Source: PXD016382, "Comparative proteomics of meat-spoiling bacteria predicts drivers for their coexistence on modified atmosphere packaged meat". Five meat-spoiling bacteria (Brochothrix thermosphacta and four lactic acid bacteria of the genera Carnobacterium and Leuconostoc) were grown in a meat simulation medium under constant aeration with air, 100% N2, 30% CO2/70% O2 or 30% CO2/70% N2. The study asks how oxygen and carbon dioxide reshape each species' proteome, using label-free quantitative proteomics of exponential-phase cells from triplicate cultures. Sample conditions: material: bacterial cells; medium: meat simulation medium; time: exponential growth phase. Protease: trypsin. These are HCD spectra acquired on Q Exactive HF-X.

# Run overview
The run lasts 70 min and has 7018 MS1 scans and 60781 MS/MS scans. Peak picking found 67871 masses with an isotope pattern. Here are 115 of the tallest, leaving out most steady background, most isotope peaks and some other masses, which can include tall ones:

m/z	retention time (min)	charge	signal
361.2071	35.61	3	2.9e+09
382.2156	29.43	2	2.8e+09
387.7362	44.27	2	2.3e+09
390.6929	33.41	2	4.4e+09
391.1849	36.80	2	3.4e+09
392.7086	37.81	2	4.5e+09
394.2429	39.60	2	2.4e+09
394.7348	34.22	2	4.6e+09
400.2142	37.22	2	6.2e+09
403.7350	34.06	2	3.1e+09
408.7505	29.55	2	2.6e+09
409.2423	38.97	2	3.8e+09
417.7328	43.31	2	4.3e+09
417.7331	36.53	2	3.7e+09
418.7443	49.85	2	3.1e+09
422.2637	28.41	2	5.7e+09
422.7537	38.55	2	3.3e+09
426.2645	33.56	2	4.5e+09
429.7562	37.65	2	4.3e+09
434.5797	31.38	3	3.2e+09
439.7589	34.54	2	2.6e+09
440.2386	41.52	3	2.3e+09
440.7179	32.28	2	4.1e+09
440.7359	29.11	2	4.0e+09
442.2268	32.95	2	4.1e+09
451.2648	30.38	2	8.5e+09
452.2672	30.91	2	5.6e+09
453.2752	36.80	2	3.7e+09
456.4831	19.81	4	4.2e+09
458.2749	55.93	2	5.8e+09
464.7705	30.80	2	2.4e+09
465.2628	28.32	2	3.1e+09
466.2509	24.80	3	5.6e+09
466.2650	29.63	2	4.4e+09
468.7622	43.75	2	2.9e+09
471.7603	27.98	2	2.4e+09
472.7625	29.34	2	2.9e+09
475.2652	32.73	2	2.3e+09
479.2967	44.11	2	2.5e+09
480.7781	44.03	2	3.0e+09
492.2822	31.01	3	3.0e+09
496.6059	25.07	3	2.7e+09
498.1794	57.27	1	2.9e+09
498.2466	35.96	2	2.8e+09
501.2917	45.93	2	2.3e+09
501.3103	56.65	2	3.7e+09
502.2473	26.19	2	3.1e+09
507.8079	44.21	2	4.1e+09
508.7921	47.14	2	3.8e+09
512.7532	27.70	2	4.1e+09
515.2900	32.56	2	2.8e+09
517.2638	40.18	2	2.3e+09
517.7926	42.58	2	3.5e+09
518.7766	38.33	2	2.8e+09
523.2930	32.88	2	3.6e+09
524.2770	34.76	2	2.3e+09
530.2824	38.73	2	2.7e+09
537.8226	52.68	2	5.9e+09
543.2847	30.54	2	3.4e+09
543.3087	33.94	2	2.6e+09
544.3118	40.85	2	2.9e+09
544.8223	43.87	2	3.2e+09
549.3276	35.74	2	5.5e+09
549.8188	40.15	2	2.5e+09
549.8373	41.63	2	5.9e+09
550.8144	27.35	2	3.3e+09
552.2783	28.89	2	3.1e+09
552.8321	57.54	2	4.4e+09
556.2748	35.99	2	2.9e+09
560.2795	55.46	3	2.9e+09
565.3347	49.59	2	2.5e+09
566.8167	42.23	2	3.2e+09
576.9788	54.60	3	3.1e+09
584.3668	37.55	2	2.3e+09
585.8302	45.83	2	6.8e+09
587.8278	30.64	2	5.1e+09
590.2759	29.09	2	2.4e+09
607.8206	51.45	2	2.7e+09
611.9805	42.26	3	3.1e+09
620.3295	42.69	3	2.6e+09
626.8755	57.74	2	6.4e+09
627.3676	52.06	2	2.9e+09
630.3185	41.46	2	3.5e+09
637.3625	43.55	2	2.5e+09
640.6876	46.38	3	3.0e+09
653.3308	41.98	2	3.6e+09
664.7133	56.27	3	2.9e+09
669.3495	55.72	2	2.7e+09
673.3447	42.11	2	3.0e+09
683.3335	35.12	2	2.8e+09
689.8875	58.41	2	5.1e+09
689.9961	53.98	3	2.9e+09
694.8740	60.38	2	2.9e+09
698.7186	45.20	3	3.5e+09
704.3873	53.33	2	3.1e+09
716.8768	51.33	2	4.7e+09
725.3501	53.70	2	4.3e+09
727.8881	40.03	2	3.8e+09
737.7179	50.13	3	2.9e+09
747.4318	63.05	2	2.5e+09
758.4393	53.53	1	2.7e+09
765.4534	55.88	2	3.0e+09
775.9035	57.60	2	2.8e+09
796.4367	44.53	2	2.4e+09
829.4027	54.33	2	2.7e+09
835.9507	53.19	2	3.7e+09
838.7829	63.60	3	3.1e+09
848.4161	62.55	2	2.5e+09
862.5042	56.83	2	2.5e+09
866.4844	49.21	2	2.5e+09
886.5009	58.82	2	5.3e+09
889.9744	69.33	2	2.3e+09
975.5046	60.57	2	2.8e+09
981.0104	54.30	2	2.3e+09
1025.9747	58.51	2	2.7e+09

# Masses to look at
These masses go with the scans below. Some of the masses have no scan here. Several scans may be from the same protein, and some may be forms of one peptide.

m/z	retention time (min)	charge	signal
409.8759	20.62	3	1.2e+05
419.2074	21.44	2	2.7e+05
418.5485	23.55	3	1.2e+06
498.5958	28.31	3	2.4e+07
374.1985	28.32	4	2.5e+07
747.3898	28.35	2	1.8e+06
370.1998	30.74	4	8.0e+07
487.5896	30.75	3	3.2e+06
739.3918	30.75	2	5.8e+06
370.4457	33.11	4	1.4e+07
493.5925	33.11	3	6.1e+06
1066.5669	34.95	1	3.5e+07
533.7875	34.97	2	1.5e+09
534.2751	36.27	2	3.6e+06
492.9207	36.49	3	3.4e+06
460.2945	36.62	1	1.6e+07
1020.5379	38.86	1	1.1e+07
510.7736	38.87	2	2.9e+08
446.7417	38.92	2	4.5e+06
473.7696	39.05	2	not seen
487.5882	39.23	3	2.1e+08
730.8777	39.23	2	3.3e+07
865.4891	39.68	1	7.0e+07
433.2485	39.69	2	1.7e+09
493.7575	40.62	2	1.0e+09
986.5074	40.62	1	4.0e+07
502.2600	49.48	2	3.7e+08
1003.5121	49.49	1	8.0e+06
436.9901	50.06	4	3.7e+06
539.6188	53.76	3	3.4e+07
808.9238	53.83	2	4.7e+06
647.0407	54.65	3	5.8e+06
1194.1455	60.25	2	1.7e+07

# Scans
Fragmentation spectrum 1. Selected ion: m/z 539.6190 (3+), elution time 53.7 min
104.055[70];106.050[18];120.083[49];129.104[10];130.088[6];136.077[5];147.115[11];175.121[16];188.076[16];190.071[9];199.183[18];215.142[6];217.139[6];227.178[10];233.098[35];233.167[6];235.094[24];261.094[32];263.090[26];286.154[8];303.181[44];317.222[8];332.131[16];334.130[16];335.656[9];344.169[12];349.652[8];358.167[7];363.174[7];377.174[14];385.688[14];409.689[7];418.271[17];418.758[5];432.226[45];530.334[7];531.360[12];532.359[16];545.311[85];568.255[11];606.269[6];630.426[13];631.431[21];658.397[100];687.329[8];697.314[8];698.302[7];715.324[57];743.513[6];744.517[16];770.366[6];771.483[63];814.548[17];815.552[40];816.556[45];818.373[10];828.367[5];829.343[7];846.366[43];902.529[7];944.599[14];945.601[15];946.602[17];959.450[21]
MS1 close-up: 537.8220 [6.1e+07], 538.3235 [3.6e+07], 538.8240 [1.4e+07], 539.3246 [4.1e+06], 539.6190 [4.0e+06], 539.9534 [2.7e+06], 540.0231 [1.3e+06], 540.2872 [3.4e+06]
What each peak is: y1 +R 175.12; y2 +Q 303.18; y3 +E 432.23; y4 +L 545.31; y5 +L 658.40; y6 +I 771.48; y7 +M 902.53; b6 568.26; b7 +F 715.32; b7(2+) 358.17; b8 +M 846.37; b9 +I 959.45; y2-17 286.15; b7-18 697.31; b7-17 698.30; b7-17(2+) 349.65; b8-17 829.34; a7 687.33; a8 818.37; IL-28 internal 199.18; IL internal 227.18; TNF internal 363.17; M immonium 104.06; F immonium 120.08
Call: GTHGTNFMILLEQR [0.99]

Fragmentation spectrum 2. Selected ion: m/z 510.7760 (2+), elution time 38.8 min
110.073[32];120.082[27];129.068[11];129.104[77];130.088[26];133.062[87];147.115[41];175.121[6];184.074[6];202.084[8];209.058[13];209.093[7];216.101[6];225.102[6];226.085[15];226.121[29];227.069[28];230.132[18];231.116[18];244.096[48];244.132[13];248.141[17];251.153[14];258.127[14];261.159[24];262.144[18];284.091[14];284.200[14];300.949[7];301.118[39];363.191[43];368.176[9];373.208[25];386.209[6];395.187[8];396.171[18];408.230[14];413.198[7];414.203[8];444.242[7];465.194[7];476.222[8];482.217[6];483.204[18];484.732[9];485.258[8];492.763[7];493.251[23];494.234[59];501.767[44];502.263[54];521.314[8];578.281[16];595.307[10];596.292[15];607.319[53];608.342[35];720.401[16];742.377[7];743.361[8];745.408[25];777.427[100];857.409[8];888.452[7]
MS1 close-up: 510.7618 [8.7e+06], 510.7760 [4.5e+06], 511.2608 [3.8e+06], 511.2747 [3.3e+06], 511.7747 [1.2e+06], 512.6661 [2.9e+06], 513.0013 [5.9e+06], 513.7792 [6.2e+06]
What each peak is: y1 +K 147.12; y2 +N 261.16; y3 +F 408.23; y4 +L 521.31; y5 +S 608.34; y6 +H 745.41; y6(2+) 373.21; b3 +QFH 413.20; y1-18 129.10; y1-17 130.09; y2-17 244.13; b2-18 258.13; b3-18 395.19; b3-17 396.17; b4-18 482.22; b4-17 483.20; b5-18 595.31; b5-17 596.29; b6-18 742.38; b6-17 743.36; b7-17 857.41; a2 248.14; p-18(2+) 501.77; p-17(2+) 502.26; FHSL internal 485.26; H immonium 110.07; F immonium 120.08
Call: QFHSLFNK [0.99]

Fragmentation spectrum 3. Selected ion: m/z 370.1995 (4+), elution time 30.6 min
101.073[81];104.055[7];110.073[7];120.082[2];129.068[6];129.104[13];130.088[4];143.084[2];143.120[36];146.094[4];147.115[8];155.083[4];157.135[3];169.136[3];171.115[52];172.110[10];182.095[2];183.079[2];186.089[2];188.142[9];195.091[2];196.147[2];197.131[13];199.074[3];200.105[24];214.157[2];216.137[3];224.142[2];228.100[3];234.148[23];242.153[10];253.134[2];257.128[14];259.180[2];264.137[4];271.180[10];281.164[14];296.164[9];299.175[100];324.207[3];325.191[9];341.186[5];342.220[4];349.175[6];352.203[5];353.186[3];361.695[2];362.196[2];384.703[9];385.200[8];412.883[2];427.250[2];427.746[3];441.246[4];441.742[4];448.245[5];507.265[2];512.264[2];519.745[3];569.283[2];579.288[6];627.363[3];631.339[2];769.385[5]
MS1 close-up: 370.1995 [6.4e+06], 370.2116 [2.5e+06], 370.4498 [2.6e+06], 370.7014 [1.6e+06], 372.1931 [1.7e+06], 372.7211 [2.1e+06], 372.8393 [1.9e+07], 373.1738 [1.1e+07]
What each peak is: y1 +K 147.12; y2 +S 234.15; y3 +D 349.18; y4 +V 448.25; y5 +M 579.29; y9(2+) 512.26; y10(2+) +N 569.28; y11(3+) +V 412.88; b2 +QL 242.15; y1-18 129.10; y1-17 130.09; y2-18 216.14; b2-18 224.14; b6-18 631.34; b7-17 769.39; b7-18(2+) 384.70; b7-17(2+) 385.20; b8-18(2+) 441.25; b8-17(2+) 441.74; a1 101.07; a2 214.16; M immonium 104.06; H immonium 110.07
Call: QLVNHGHIMVDSK [0.99]

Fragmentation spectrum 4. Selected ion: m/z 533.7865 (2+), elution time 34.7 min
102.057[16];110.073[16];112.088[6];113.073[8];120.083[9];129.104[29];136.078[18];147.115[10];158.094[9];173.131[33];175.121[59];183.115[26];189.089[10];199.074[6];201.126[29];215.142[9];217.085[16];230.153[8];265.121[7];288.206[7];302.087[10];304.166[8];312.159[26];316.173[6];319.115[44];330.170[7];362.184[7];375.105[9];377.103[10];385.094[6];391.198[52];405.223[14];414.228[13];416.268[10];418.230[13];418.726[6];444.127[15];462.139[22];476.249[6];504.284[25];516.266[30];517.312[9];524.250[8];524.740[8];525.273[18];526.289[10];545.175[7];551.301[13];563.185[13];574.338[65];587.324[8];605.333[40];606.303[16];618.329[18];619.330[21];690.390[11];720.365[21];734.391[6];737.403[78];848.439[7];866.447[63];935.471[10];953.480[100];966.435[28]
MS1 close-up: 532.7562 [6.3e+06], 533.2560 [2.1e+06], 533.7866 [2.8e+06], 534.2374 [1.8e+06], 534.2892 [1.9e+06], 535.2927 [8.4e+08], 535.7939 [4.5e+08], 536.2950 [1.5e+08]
What each peak is: y1 +R 175.12; y2 +L 288.21; y3 +Q 416.27; y4 +T 517.31; y5 +G 574.34; y6 +Y 737.40; y7 +E 866.45; y8 +S 953.48; b2 +IS 201.13; b3 +E 330.17; y1-17 158.09; y7-18 848.44; y8-18 935.47; b2-18 183.12; b3-18 312.16; a2 173.13; p-17(2+) 525.27; SE-28 internal 189.09; SE-18 internal 199.07; SE internal 217.09; E immonium 102.06; R-17 immonium 112.09; Y immonium 136.08
Call: ISEYGTQLR [0.99]

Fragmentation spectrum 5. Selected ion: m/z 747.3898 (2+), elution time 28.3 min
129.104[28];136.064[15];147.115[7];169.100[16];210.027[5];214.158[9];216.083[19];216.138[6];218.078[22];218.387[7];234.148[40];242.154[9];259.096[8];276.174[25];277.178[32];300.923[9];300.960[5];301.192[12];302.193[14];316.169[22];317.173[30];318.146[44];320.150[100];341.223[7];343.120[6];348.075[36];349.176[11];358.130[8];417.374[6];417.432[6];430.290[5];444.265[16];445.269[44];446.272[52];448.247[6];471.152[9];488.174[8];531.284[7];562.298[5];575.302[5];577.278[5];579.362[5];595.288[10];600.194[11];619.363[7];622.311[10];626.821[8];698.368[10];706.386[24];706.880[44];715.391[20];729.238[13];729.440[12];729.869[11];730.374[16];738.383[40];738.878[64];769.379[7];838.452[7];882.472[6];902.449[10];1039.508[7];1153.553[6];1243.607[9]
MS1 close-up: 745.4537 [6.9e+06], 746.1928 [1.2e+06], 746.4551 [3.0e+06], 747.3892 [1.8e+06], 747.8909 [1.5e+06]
Against scan 3, the neutral mass is about 16.00 Da heavier. Recurring here: that scan's b2, y1, y2, y3 and y4. Moved by the same mass, divided by the ion's charge: scan 3's y5 to 595.29, y10(2+) to 577.28.
What each peak is: y1 +K 147.12; y2 +S 234.15; y3 +D 349.18; y4 +V 448.25; y5 +M(ox) 595.29; y8 +GHI 902.45; y9 +H 1039.51; y10 +N 1153.55; y10(2+) 577.28; y11(2+) +V 626.82; b2 +QL 242.15; b3 +V 341.22; y1-18 129.10; y2-18 216.14; y5-64 531.28; y8-64 838.45; b5-17 575.30; b6-18(2+) 316.17; b7-17 769.38; b8-17 882.47; b11-17 1243.61; b11-17(2+) 622.31; a2 214.16; p-64(2+) 715.39; p-18(2+) 738.38; p-17(2+) 738.88
Call: QLVNHGHIM(ox)VDSK [0.99]

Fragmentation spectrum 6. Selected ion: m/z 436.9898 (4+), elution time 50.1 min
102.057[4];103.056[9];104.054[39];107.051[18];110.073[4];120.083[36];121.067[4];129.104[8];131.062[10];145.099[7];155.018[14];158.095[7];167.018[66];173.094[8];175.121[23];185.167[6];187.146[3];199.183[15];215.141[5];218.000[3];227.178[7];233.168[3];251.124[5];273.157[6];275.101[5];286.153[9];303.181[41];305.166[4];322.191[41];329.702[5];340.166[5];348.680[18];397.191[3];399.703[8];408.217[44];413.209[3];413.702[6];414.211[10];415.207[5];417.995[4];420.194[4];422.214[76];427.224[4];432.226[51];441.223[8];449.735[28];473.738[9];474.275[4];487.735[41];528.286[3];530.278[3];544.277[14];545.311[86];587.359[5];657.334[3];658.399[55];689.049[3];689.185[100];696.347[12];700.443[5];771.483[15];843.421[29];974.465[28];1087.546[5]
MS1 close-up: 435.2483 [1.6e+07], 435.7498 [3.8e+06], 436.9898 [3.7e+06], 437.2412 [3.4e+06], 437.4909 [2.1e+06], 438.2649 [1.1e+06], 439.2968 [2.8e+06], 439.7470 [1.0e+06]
Compared with scan 1, the neutral mass is about 128.09 Da heavier. Shared peaks include that scan's y1, y2, y3, y4, y5 and y6. Moved by the same mass, divided by the ion's charge: that scan's b6 to 696.35 (b7 here), b7 to 843.42 (b8 here), b7(2+) to 422.21 (b8(2+) here), b8 to 974.47 (b9 here), b9 to 1087.55 (b10 here).
What each peak is: y1 +R 175.12; y2 +Q 303.18; y3 +E 432.23; y4 +L 545.31; y4(2+) 273.16; y5 +L 658.40; y5(2+) 329.70; y6 +I 771.48; b7 696.35; b7(2+) 348.68; b8 +F 843.42; b8(2+) 422.21; b9 +M 974.47; b9(2+) 487.74; b10 +I 1087.55; b10(2+) 544.28; y1-17 158.10; y2-17 286.15; y3-18 414.21; y4-17 528.29; b7-17(2+) 340.17; b8-18(2+) 413.21; b8-17(2+) 413.70; IL-28 internal 199.18; IL internal 227.18; THGT internal 397.19; GTNF internal 420.19; E immonium 102.06; M immonium 104.05; H immonium 110.07; F immonium 120.08
Call: KGTHGTNFMILLEQR [0.99]

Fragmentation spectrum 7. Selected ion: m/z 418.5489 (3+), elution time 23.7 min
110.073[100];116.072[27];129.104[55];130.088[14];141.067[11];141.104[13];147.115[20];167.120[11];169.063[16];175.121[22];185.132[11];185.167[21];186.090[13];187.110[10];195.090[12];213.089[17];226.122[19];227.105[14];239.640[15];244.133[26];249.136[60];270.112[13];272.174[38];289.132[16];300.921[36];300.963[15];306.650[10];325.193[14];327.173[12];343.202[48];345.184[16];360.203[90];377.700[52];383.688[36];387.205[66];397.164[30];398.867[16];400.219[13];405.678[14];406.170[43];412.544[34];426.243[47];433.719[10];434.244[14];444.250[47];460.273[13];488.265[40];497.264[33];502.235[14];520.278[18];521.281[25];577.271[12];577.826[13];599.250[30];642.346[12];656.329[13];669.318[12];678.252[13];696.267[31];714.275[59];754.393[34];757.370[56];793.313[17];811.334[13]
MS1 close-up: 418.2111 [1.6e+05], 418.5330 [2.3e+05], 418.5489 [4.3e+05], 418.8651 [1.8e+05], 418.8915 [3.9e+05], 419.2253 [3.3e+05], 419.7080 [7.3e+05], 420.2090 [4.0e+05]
What each peak is: y1 +R 175.12; y4 +GAG 360.20; y5 +H 497.26; y5(2+) 249.14; y6(2+) +D 306.65; y7 +G 669.32; y8(2+) +P 383.69; b4 488.27; b6 +PG 642.35; b7 +D 757.37; a4 460.27; p-18(3+) 412.54; GAG internal 186.09; APG internal 226.12; PGD internal 270.11; H immonium 110.07
Call: (+26)-RAYAPGDHGAGR [0.65]

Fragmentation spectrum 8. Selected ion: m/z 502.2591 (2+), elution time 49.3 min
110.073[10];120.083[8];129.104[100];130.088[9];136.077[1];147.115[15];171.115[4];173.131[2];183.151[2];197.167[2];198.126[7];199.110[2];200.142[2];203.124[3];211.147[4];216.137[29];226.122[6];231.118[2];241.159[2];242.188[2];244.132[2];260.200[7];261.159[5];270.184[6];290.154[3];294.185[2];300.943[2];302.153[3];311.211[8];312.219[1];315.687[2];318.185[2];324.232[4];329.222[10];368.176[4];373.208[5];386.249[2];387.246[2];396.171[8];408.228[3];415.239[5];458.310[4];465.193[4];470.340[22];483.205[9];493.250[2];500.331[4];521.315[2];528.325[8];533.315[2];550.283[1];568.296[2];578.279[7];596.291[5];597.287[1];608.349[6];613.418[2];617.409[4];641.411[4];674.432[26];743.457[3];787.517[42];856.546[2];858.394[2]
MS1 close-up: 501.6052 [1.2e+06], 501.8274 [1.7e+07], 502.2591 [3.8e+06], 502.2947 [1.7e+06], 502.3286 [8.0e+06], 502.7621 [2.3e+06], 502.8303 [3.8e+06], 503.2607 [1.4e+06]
Against scan 2, this peptide measures about 17.03 Da lighter. Shared peaks include scan 2's y1, y2, y3, y4, y5 and y6(2+). Shifted by that mass: that scan's b3 to 396.17.
What each peak is: y1 +K 147.12; y2 +N 261.16; y3 +F 408.23; y4 +L 521.32; y5 +S 608.35; y6(2+) +H 373.21; b3 +(pyro)-QFH 396.17; b4 +S 483.21; b5 +L 596.29; y1-18 129.10; y1-17 130.09; y2-17 244.13; b4-18 465.19; b5-18 578.28; a2 231.12; a3 368.18; a5 568.30; p-18(2+) 493.25; H immonium 110.07; F immonium 120.08
Call: (pyro)-QFHSLFNK [0.99]
Apparently also in the isolation window: SKLGFPLLK [z=2] - b2 216.14; y2 260.20; b3 329.22; y4 470.34; b5 533.32; y5 617.41; y6 674.43; b7 743.46; y7 787.52

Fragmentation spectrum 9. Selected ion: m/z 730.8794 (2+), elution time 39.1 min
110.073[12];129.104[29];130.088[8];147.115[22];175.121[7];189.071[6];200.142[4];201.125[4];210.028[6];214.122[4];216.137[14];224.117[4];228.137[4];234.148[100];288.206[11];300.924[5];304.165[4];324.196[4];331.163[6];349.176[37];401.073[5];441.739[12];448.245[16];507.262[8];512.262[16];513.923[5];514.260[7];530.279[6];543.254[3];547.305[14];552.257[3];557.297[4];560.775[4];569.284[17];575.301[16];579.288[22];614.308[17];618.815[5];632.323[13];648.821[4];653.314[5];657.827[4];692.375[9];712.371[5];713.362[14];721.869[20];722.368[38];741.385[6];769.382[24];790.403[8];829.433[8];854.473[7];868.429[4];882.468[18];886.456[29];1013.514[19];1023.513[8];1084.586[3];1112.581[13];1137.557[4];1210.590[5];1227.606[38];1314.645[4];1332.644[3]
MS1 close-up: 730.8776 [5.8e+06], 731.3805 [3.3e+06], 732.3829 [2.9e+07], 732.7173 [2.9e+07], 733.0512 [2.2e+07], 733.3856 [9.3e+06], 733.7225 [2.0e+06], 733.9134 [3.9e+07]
Relative to scan 3, the neutral mass is about 17.02 Da lighter. The peaks in common include scan 3's y1, y2, y3, y4, y5, y9(2+) and y10(2+).
What each peak is: y1 +K 147.12; y2 +S 234.15; y3 +D 349.18; y4 +V 448.25; y5 +M 579.29; y6 +I 692.38; y7 +H 829.43; y8 +G 886.46; y9 +H 1023.51; y9(2+) 512.26; y10 +N 1137.56; y10(2+) 569.28; y11(2+) +V 618.82; b3 +(pyro)-QLV 324.20; b5 +NH 575.30; b6 +G 632.32; b7 +H 769.38; b8 +I 882.47; b8(2+) 441.74; b9 +M 1013.51; b9(2+) 507.26; b10 +V 1112.58; b11 +D 1227.61; b11(2+) 614.31; b12 +S 1314.65; b12(2+) 657.83; y1-18 129.10; y1-17 130.09; y2-18 216.14; y3-18 331.16; y10-17(2+) 560.78; b11-17 1210.59; b12-18(2+) 648.82; a5 547.31; a7 741.39; a8 854.47; a10 1084.59; p-18(2+) 721.87; p-17(2+) 722.37; VN internal 214.12; H immonium 110.07
Call: (pyro)-QLVNHGHIMVDSK [0.99]

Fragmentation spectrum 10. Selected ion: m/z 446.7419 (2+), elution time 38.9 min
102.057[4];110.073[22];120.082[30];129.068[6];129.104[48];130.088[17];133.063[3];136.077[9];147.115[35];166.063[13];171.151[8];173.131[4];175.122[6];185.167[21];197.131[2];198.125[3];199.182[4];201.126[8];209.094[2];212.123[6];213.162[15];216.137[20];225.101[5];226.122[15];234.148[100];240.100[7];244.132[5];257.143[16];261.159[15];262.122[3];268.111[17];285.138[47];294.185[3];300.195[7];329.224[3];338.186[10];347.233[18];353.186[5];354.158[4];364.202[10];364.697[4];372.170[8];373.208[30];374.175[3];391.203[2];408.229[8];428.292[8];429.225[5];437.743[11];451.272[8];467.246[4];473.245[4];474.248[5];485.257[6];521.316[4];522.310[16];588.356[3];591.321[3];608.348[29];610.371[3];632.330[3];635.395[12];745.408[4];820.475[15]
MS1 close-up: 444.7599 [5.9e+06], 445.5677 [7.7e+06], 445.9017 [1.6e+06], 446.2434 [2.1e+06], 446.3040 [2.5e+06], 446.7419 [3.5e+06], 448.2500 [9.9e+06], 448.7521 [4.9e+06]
Against scan 2, this peptide measures about 128.07 Da lighter. Shared peaks include scan 2's y1, y2, y3, y4, y5, y6 and y6(2+). Shifted by that mass: that scan's b3 to 285.14 (b2 here).
What each peak is: y1 +K 147.12; y2 +N 261.16; y3 +F 408.23; y4 +L 521.32; y5 +S 608.35; y6 +H 745.41; y6(2+) 373.21; b2 +FH 285.14; b3 +S 372.17; b4 +L 485.26; b5 +F 632.33; y1-18 129.10; y1-17 130.09; y2-17 244.13; y3-17 391.20; y5-17 591.32; y6-18(2+) 364.20; y6-17(2+) 364.70; b3-18 354.16; b4-18 467.25; a2 257.14; HSL internal 338.19; H immonium 110.07; F immonium 120.08
Call: FHSLFNK [0.99]

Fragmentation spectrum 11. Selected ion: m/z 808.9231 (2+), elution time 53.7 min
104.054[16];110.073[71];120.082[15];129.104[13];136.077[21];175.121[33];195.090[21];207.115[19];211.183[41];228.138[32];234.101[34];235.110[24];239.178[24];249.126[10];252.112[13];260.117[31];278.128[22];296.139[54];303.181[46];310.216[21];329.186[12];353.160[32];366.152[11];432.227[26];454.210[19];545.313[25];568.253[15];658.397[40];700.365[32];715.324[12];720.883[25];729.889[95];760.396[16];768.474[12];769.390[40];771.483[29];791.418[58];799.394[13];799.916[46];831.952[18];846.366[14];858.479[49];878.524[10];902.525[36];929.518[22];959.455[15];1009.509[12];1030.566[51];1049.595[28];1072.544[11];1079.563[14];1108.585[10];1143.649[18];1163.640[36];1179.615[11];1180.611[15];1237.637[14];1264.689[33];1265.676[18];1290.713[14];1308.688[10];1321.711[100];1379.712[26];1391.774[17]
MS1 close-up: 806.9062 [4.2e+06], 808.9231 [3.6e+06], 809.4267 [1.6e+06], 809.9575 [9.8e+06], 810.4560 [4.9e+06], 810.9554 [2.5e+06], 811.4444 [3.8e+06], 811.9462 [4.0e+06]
Same neutral mass as scan 1, at another charge and at about the same time. Recurring here: scan 1's b9, y1, y2, y3, y4, y5, y6 and y7.
What each peak is: y1 +R 175.12; y2 +Q 303.18; y3 +E 432.23; y4 +L 545.31; y5 +L 658.40; y6 +I 771.48; y7 +M 902.53; y8 +F 1049.60; y9 +N 1163.64; y10 +T 1264.69; y11 +G 1321.71; y12(2+) +H 729.89; b3 +GTH 296.14; b4 +G 353.16; b5 +T 454.21; b6 +N 568.25; b7 +F 715.32; b8 +M 846.37; b9 +I 959.46; b10 +L 1072.54; y12-18(2+) 720.88; b3-18 278.13; p-18(2+) 799.92; HG internal 195.09; M immonium 104.05; H immonium 110.07; F immonium 120.08
Call: GTHGTNFMILLEQR [0.99]

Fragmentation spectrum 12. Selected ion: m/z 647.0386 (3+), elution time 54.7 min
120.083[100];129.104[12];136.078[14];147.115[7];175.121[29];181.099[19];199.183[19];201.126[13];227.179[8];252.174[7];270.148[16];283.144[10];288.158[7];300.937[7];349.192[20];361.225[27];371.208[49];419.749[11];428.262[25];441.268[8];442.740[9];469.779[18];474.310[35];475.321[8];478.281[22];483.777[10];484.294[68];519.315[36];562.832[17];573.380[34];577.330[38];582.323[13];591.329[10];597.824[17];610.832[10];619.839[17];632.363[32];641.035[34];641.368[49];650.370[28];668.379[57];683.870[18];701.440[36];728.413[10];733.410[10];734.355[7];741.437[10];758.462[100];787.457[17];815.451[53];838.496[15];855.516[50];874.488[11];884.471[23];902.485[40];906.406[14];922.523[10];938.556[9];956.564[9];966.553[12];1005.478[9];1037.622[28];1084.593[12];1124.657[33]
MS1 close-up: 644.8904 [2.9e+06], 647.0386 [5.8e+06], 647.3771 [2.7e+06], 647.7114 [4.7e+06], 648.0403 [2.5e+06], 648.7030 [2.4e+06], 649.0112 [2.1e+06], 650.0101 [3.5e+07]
What each peak is: y1 +R 175.12; y3 +SV 361.23; y4 +I 474.31; y5 +V 573.38; y6 +Q 701.44; y7 +G 758.46; y8 +P 855.52; y8(2+) 428.26; y9 +T(-h2o) 938.56; y9(2+) 469.78; y10 +V 1037.62; y10(2+) 519.32; y11 +S 1124.66; y11(2+) 562.83; y14(2+) +PSF 728.41; b3 +RVD 371.21; b4 +I 484.29; b6 +PS 668.38; b7 +F 815.45; b8 +S 902.49; b10 +VT(-h2o) 1084.59; b11(2+) +P 591.33; b12(2+) +G 619.84; b13(2+) +Q 683.87; b14(2+) +V 733.41; y7-17 741.44; y8-17 838.50; y8-17(2+) 419.75; b6-18 650.37; b8-18 884.47; b8-18(2+) 442.74; b11-18(2+) 582.32; b12-18(2+) 610.83; b17-17(2+) 874.49; a7 787.46; p-18(3+) 641.04; p-17(3+) 641.37; T(-h2o)P internal 181.10; IS internal 201.13; SVT(-h2o) internal 270.15; PGQ internal 283.14; F immonium 120.08
Call: RVDIPSFSVT(-h2o)PGQVISVR [0.85]

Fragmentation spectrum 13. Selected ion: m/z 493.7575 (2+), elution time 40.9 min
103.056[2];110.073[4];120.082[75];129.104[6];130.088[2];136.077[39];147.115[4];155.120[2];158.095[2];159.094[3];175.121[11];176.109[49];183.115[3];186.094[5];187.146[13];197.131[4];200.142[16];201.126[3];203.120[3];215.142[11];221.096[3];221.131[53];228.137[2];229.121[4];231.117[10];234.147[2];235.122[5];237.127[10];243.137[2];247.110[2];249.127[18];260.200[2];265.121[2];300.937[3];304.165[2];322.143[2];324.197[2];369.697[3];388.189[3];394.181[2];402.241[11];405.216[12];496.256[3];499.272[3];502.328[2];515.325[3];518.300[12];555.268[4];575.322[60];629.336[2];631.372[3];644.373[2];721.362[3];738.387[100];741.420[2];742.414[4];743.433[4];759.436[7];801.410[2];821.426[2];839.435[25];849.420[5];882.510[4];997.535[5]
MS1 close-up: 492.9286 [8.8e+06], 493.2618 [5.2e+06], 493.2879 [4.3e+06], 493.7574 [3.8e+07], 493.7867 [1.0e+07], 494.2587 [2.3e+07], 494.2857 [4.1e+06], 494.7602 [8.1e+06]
What each peak is: y1 +R 175.12; y2 +E 304.17; y3 +T 405.22; y4 +L 518.30; y5 +G 575.32; y6 +Y 738.39; y6(2+) 369.70; y7 +T 839.44; b2 +FT 249.13; y1-17 158.10; y3-17 388.19; y6-17 721.36; y7-18 821.43; b2-18 231.12; b3-18 394.18; a2 221.13; LT-28 internal 187.15; LT-18 internal 197.13; LT internal 215.14; YG internal 221.10; TY-28 internal 237.13; TY-18 internal 247.11; TY internal 265.12; TYG internal 322.14; F immonium 120.08; Y immonium 136.08
Call: FTYGLTER [0.99]

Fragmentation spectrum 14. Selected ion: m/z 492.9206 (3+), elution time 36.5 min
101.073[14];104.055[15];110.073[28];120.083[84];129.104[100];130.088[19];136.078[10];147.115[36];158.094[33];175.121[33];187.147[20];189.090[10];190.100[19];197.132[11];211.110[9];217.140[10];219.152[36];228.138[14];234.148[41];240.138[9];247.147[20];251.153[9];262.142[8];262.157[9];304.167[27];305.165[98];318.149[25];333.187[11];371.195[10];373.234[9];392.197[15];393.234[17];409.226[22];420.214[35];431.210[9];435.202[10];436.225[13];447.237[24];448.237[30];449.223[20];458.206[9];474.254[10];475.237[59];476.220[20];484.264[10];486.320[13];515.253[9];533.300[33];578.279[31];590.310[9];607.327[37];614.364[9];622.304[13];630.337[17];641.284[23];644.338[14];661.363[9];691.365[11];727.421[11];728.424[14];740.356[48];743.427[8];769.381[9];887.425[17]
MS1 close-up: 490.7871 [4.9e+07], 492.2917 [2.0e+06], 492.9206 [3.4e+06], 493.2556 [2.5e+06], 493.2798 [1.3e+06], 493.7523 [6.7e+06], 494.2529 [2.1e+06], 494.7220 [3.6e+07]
Relative to scan 9, this peptide measures about 16.00 Da heavier. Recurring here: that scan's b7, y1, y2 and y4. Moved by the same mass, divided by the ion's charge: scan 9's b9(2+) to 515.25, b11(2+) to 622.30.
What each peak is: y1 +K 147.12; y2 +S 234.15; y4 +VD 448.24; b7 769.38; b9(2+) +IM(ox) 515.25; b11(2+) +VD 622.30; y1-18 129.10; y1-17 130.09; y4-17 431.21; a2 197.13; Q immonium 101.07; M immonium 104.06; H immonium 110.07
Call: (pyro)-QLVNHGHIM(ox)VDSK [0.90]

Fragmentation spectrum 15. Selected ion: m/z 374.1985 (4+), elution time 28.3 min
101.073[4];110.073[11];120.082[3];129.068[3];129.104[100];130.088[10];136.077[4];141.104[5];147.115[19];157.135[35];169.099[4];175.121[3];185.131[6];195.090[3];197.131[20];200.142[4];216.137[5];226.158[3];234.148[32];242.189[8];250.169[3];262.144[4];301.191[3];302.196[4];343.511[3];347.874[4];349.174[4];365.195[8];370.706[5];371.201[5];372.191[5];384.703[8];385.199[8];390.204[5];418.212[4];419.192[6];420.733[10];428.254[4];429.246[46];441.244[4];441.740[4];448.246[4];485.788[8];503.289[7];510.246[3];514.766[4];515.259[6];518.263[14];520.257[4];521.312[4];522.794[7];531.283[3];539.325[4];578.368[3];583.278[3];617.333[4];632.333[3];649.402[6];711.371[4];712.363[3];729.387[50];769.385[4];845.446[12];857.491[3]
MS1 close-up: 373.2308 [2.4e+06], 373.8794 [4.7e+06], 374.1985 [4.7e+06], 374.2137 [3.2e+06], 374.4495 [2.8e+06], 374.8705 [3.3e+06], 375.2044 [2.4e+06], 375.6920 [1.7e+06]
The same neutral mass as scan 5, in a different charge state and at about the same time. Shared peaks include that scan's y1, y2, y3 and y4.
What each peak is: y1 +K 147.12; y2 +S 234.15; y3 +D 349.17; y4 +V 448.25; y9(2+) 520.26; y11(3+) +VN 418.21; y1-18 129.10; y1-17 130.09; y2-18 216.14; y5-64 531.28; b7-17 769.39; b7-18(2+) 384.70; b7-17(2+) 385.20; b8-18(2+) 441.24; b8-17(2+) 441.74; b9-18(2+) 514.77; b9-17(2+) 515.26; a1 101.07; H immonium 110.07
Call: QLVNHGHIM(ox)VDSK [0.99]

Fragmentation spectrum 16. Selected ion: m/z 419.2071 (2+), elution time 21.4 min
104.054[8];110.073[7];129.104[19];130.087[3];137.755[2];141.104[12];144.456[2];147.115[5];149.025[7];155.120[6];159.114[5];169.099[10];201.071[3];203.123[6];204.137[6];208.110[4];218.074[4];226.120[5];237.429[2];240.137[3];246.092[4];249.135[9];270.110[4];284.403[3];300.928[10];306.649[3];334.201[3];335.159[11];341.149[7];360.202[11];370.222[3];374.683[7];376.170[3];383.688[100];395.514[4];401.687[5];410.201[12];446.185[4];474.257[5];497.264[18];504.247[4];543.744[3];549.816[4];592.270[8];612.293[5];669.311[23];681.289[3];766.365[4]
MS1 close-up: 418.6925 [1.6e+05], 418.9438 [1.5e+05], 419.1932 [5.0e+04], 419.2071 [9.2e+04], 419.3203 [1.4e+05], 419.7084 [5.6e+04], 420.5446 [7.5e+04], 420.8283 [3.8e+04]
What each peak is: y4 360.20; y5 +H 497.26; y5(2+) 249.14; y6 +D 612.29; y6(2+) 306.65; y7 +G 669.31; y7(2+) 335.16; y8 +P 766.37; y8(2+) 383.69; b2 +AP 169.10; b3 +G 226.12; b4 +D 341.15; y8-18(2+) 374.68; b3-18 208.11; a2 141.10; p-18(2+) 410.20; PGD internal 270.11; H immonium 110.07
Call: APGDHGAGR [0.99]

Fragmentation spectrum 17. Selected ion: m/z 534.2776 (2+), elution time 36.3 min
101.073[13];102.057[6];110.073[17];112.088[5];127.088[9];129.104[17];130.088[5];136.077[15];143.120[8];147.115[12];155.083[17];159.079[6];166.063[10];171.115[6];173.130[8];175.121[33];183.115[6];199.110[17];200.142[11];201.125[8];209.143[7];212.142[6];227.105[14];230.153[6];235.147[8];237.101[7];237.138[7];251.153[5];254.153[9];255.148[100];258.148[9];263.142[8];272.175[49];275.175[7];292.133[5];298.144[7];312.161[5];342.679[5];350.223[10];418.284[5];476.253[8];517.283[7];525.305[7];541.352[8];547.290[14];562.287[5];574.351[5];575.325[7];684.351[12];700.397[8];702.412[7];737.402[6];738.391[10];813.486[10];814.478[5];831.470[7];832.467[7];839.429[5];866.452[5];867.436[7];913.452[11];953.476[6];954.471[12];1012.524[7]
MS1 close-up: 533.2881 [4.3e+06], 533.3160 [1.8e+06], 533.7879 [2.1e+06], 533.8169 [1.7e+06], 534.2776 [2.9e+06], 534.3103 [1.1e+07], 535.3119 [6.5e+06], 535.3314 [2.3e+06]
Compared with scan 4, this peptide measures about 0.98 Da heavier. Shared peaks include that scan's b2 and y1. Moved by the same mass: scan 4's y5 to 575.33, y6 to 738.39, y7 to 867.44, y8 to 954.47.
What each peak is: y1 +R 175.12; y5 575.33; y6 +Y 738.39; y7 +E 867.44; y8 +S 954.47; b2 +IS 201.13; b2-18 183.12; b3-18 312.16; a2 173.13; E immonium 102.06; R-17 immonium 112.09; Y immonium 136.08
Call: ISEYGTQ(deam)LR [0.90]

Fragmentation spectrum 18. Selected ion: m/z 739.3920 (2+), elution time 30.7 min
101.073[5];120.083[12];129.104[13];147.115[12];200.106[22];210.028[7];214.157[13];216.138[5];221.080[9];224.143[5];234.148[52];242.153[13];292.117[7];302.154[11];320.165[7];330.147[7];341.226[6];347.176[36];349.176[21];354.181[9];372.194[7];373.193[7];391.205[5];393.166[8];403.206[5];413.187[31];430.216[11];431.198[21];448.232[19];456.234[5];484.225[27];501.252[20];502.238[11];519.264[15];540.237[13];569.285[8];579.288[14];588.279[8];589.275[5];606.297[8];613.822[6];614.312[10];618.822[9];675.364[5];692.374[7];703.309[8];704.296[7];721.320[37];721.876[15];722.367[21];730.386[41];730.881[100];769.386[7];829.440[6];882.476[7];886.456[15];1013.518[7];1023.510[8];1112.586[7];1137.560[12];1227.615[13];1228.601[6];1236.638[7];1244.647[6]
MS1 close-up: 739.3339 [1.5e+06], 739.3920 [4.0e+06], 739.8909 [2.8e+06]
The same neutral mass as scan 3, in a different charge state and at about the same time. The peaks in common include that scan's b2, y1, y2, y3, y5 and y10(2+).
What each peak is: y1 +K 147.12; y2 +S 234.15; y3 +D 349.18; y5 +MV 579.29; y6 +I 692.37; y7 +H 829.44; y8 +G 886.46; y9 +H 1023.51; y10 +N 1137.56; y10(2+) 569.29; y11 +V 1236.64; y11(2+) 618.82; y12(2+) +L 675.36; b2 +QL 242.15; b3 +V 341.23; b11 1244.65; y1-18 129.10; y2-18 216.14; b2-18 224.14; b7-17 769.39; b8-17 882.48; b9-17 1013.52; b10-17 1112.59; b11-17 1227.62; b11-18(2+) 613.82; b11-17(2+) 614.31; a1 101.07; a2 214.16; p-18(2+) 730.39; p-17(2+) 730.88
Call: QLVNHGHIMVDSK [0.99]

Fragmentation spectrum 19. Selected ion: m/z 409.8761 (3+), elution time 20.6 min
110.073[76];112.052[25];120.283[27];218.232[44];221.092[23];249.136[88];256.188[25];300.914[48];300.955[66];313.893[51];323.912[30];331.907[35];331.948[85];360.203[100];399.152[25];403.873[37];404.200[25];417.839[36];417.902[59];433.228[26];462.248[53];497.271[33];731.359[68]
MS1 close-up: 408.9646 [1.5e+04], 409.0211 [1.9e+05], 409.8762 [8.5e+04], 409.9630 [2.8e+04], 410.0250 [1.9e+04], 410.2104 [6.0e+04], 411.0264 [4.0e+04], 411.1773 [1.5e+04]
Against scan 16, the neutral mass is about 390.21 Da heavier. Recurring here: that scan's y4 and y5(2+). Moved by the same mass: scan 16's b4 to 731.36 (b7 here).
What each peak is: y4 360.20; y5(2+) +H 249.14; b4 462.25; b7 +PGD 731.36; p-18(3+) 403.87; p-17(3+) 404.20; H immonium 110.07
Call: RAYAPGDHGAGR [0.65]

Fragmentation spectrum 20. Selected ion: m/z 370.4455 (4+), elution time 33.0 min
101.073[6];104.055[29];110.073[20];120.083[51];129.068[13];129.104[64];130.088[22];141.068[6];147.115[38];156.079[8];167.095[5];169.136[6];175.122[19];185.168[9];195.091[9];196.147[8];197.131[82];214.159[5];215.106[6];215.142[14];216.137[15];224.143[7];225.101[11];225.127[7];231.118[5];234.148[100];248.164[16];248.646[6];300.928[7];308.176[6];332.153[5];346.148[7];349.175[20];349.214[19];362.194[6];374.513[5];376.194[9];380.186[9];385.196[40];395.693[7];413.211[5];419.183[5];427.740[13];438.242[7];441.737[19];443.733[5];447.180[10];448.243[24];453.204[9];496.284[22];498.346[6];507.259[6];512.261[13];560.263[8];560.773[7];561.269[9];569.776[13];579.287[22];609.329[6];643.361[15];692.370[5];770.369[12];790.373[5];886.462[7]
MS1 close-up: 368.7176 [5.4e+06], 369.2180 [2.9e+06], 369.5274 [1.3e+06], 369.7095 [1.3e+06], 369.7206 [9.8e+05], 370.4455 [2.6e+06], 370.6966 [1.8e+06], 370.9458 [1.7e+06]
Relative to scan 18, this peptide measures about 0.98 Da heavier. Shared peaks include scan 18's y1, y2, y3, y5, y6 and y8. Shifted by that mass, divided by the ion's charge: scan 18's y10(2+) to 569.78.
What each peak is: y1 +K 147.12; y2 +S 234.15; y3 +D 349.18; y4 +V 448.24; y5 +M 579.29; y6 +I 692.37; y8 +GH 886.46; y8(2+) 443.73; y9(2+) +H 512.26; y10(2+) +N(deam) 569.78; y10(3+) 380.19; y11(3+) +V 413.21; y1-18 129.10; y1-17 130.09; y2-18 216.14; y3-17 332.15; y5-18 561.27; y10-18(2+) 560.77; b2-18 224.14; b2-17 225.13; b4-18 438.24; b7-17 770.37; b7-18(2+) 385.20; b8-18(2+) 441.74; b9-18(2+) 507.26; a1 101.07; a2 214.16; HG-28 internal 167.10; HG internal 195.09; VN(deam) internal 215.11; MV internal 231.12; GHI internal 308.18; MVD internal 346.15; N(deam)HGH internal 447.18; M immonium 104.06; H immonium 110.07
Call: QLVN(deam)HGHIMVDSK [0.98]

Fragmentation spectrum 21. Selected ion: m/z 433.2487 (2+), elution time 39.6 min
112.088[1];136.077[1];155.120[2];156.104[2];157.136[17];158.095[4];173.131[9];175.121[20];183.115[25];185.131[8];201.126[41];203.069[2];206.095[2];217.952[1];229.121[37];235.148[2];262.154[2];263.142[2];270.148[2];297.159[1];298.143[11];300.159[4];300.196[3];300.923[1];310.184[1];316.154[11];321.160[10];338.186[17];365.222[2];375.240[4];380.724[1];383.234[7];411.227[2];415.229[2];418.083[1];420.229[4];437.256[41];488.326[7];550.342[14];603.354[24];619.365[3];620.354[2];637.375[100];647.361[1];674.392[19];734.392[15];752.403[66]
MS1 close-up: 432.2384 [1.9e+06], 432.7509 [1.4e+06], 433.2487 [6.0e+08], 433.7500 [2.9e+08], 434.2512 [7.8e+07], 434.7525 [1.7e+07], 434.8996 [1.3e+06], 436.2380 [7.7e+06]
What each peak is: y1 +R 175.12; y2 +Y 338.19; y3 +V 437.26; y4 +L 550.34; y5 +S 637.38; y6 +D 752.40; b2 +LD 229.12; b3 +S 316.15; y1-17 158.10; y2-17 321.16; y3-17 420.23; y5-18 619.37; y5-17 620.35; y5-18(2+) 310.18; y6-18 734.39; b3-18 298.14; b4-18 411.23; a2 201.13; DS internal 203.07; VY-28 internal 235.15; VY internal 263.14; SLV internal 300.20; R-17 immonium 112.09; Y immonium 136.08
Call: LDSLVYR [0.99]

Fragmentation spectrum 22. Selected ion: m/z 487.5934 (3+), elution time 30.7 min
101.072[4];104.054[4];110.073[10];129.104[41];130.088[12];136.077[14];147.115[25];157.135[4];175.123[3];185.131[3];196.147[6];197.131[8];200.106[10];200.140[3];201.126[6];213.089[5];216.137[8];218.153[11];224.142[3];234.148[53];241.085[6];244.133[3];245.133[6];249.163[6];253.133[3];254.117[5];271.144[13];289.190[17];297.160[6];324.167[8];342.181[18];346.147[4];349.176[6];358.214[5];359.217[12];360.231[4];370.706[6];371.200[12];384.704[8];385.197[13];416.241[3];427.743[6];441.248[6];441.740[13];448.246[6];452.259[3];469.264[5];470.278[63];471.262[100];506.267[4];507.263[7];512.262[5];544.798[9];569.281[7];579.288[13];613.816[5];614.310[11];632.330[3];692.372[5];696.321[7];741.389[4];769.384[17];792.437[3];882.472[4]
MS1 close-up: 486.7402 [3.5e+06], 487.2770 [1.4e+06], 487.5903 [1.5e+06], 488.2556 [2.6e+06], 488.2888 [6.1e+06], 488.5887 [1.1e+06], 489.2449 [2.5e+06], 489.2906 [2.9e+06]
Same neutral mass as scan 9, in a different charge state, but 8 min earlier. The peaks in common include scan 9's y1, y2, y3, y4, y5, y6, y9(2+) and y10(2+).
What each peak is: y1 +K 147.12; y2 +S 234.15; y3 +D 349.18; y4 +V 448.25; y5 +M 579.29; y6 +I 692.37; y9(2+) +HGH 512.26; y10(2+) +N 569.28; b6 632.33; b7 +H 769.38; b7(2+) 385.20; b8 +I 882.47; b8(2+) 441.74; b9(2+) +M 507.26; b11(2+) +VD 614.31; y1-18 129.10; y1-17 130.09; y2-18 216.14; a2 197.13; a7 741.39; MVD internal 346.15; Q immonium 101.07; M immonium 104.05; H immonium 110.07
Call: (pyro)-QLVNHGHIMVDSK [0.90]

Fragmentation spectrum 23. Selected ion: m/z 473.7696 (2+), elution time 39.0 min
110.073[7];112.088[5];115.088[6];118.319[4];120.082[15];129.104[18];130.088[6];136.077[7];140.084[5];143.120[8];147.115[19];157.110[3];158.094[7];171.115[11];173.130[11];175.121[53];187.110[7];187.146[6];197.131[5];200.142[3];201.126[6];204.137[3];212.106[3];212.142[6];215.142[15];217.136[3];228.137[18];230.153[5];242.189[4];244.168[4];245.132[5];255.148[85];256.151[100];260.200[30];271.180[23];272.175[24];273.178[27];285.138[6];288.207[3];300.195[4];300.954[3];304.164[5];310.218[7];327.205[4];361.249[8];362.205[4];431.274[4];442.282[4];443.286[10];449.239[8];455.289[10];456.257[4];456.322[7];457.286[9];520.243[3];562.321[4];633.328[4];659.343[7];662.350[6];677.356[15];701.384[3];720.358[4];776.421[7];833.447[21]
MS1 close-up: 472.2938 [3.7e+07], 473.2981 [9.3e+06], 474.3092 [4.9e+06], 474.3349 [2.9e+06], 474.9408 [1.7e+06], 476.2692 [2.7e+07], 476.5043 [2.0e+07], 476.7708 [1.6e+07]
What each peak is: y1 +K 147.12; y2 +G 204.14; y4 +GT 362.21; y5 +S 449.24; y6 +L 562.32; y7 +S(fo) 677.36; y8 +V 776.42; y9 +G 833.45; b2 +LG 171.12; y1-18 129.10; y1-17 130.09; y2-17 187.11; y7-18 659.34; a2 143.12; a3 242.19
Call: LGVS(fo)LSGTGK [0.90]

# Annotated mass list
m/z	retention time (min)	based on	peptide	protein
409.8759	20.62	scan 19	RAYAPGDHGAGR (uncertain)	rpsD, if the peptide is right
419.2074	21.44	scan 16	APGDHGAGR	rpsD
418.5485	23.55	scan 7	(+26)-RAYAPGDHGAGR (uncertain)	rpsD, if the peptide is right
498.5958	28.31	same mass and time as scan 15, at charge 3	QLVNHGHIM(ox)VDSK	rpsD
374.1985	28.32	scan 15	QLVNHGHIM(ox)VDSK	rpsD
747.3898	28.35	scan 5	QLVNHGHIM(ox)VDSK	rpsD
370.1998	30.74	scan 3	QLVNHGHIMVDSK	rpsD
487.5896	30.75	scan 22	(pyro)-QLVNHGHIMVDSK	rpsD
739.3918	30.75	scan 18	QLVNHGHIMVDSK	rpsD
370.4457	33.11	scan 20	QLVN(deam)HGHIMVDSK	rpsD
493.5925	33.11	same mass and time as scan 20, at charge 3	QLVN(deam)HGHIMVDSK	rpsD
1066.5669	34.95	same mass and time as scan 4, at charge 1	ISEYGTQLR	rpsD
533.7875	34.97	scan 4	ISEYGTQLR	rpsD
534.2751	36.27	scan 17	ISEYGTQ(deam)LR	rpsD
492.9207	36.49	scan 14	(pyro)-QLVNHGHIM(ox)VDSK	rpsD
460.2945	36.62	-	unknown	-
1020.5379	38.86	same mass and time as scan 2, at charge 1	QFHSLFNK	rpsD
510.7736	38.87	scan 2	QFHSLFNK	rpsD
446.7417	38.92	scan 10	FHSLFNK	rpsD
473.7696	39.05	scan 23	LGVS(fo)LSGTGK	rpsD
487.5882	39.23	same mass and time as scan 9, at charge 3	(pyro)-QLVNHGHIMVDSK	rpsD
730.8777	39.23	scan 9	(pyro)-QLVNHGHIMVDSK	rpsD
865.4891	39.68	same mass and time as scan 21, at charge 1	LDSLVYR	rpsD
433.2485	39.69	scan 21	LDSLVYR	rpsD
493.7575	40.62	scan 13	FTYGLTER	rpsD
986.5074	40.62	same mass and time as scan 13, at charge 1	FTYGLTER	rpsD
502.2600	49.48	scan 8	(pyro)-QFHSLFNK	rpsD
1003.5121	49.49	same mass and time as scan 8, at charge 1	(pyro)-QFHSLFNK	rpsD
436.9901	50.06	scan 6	KGTHGTNFMILLEQR	rpsD
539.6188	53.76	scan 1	GTHGTNFMILLEQR	rpsD
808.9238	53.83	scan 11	GTHGTNFMILLEQR	rpsD
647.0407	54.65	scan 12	RVDIPSFSVT(-h2o)PGQVISVR	rpsD
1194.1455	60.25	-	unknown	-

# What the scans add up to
- Scans 1, 2, 3, 4, 5, 6, 8, 9, 10, 11, 12, 13, 14, 15, 16, 17, 18, 20, 21, 22 and 23: 11 peptides of Small ribosomal subunit protein uS4 (rpsD, A0AB35G0T1). These scans cover residues 15-24, 32-40, 44-52, 59-74, 80-101 and 113-143 of its 203 residues. Scans 7 and 19 may belong here too.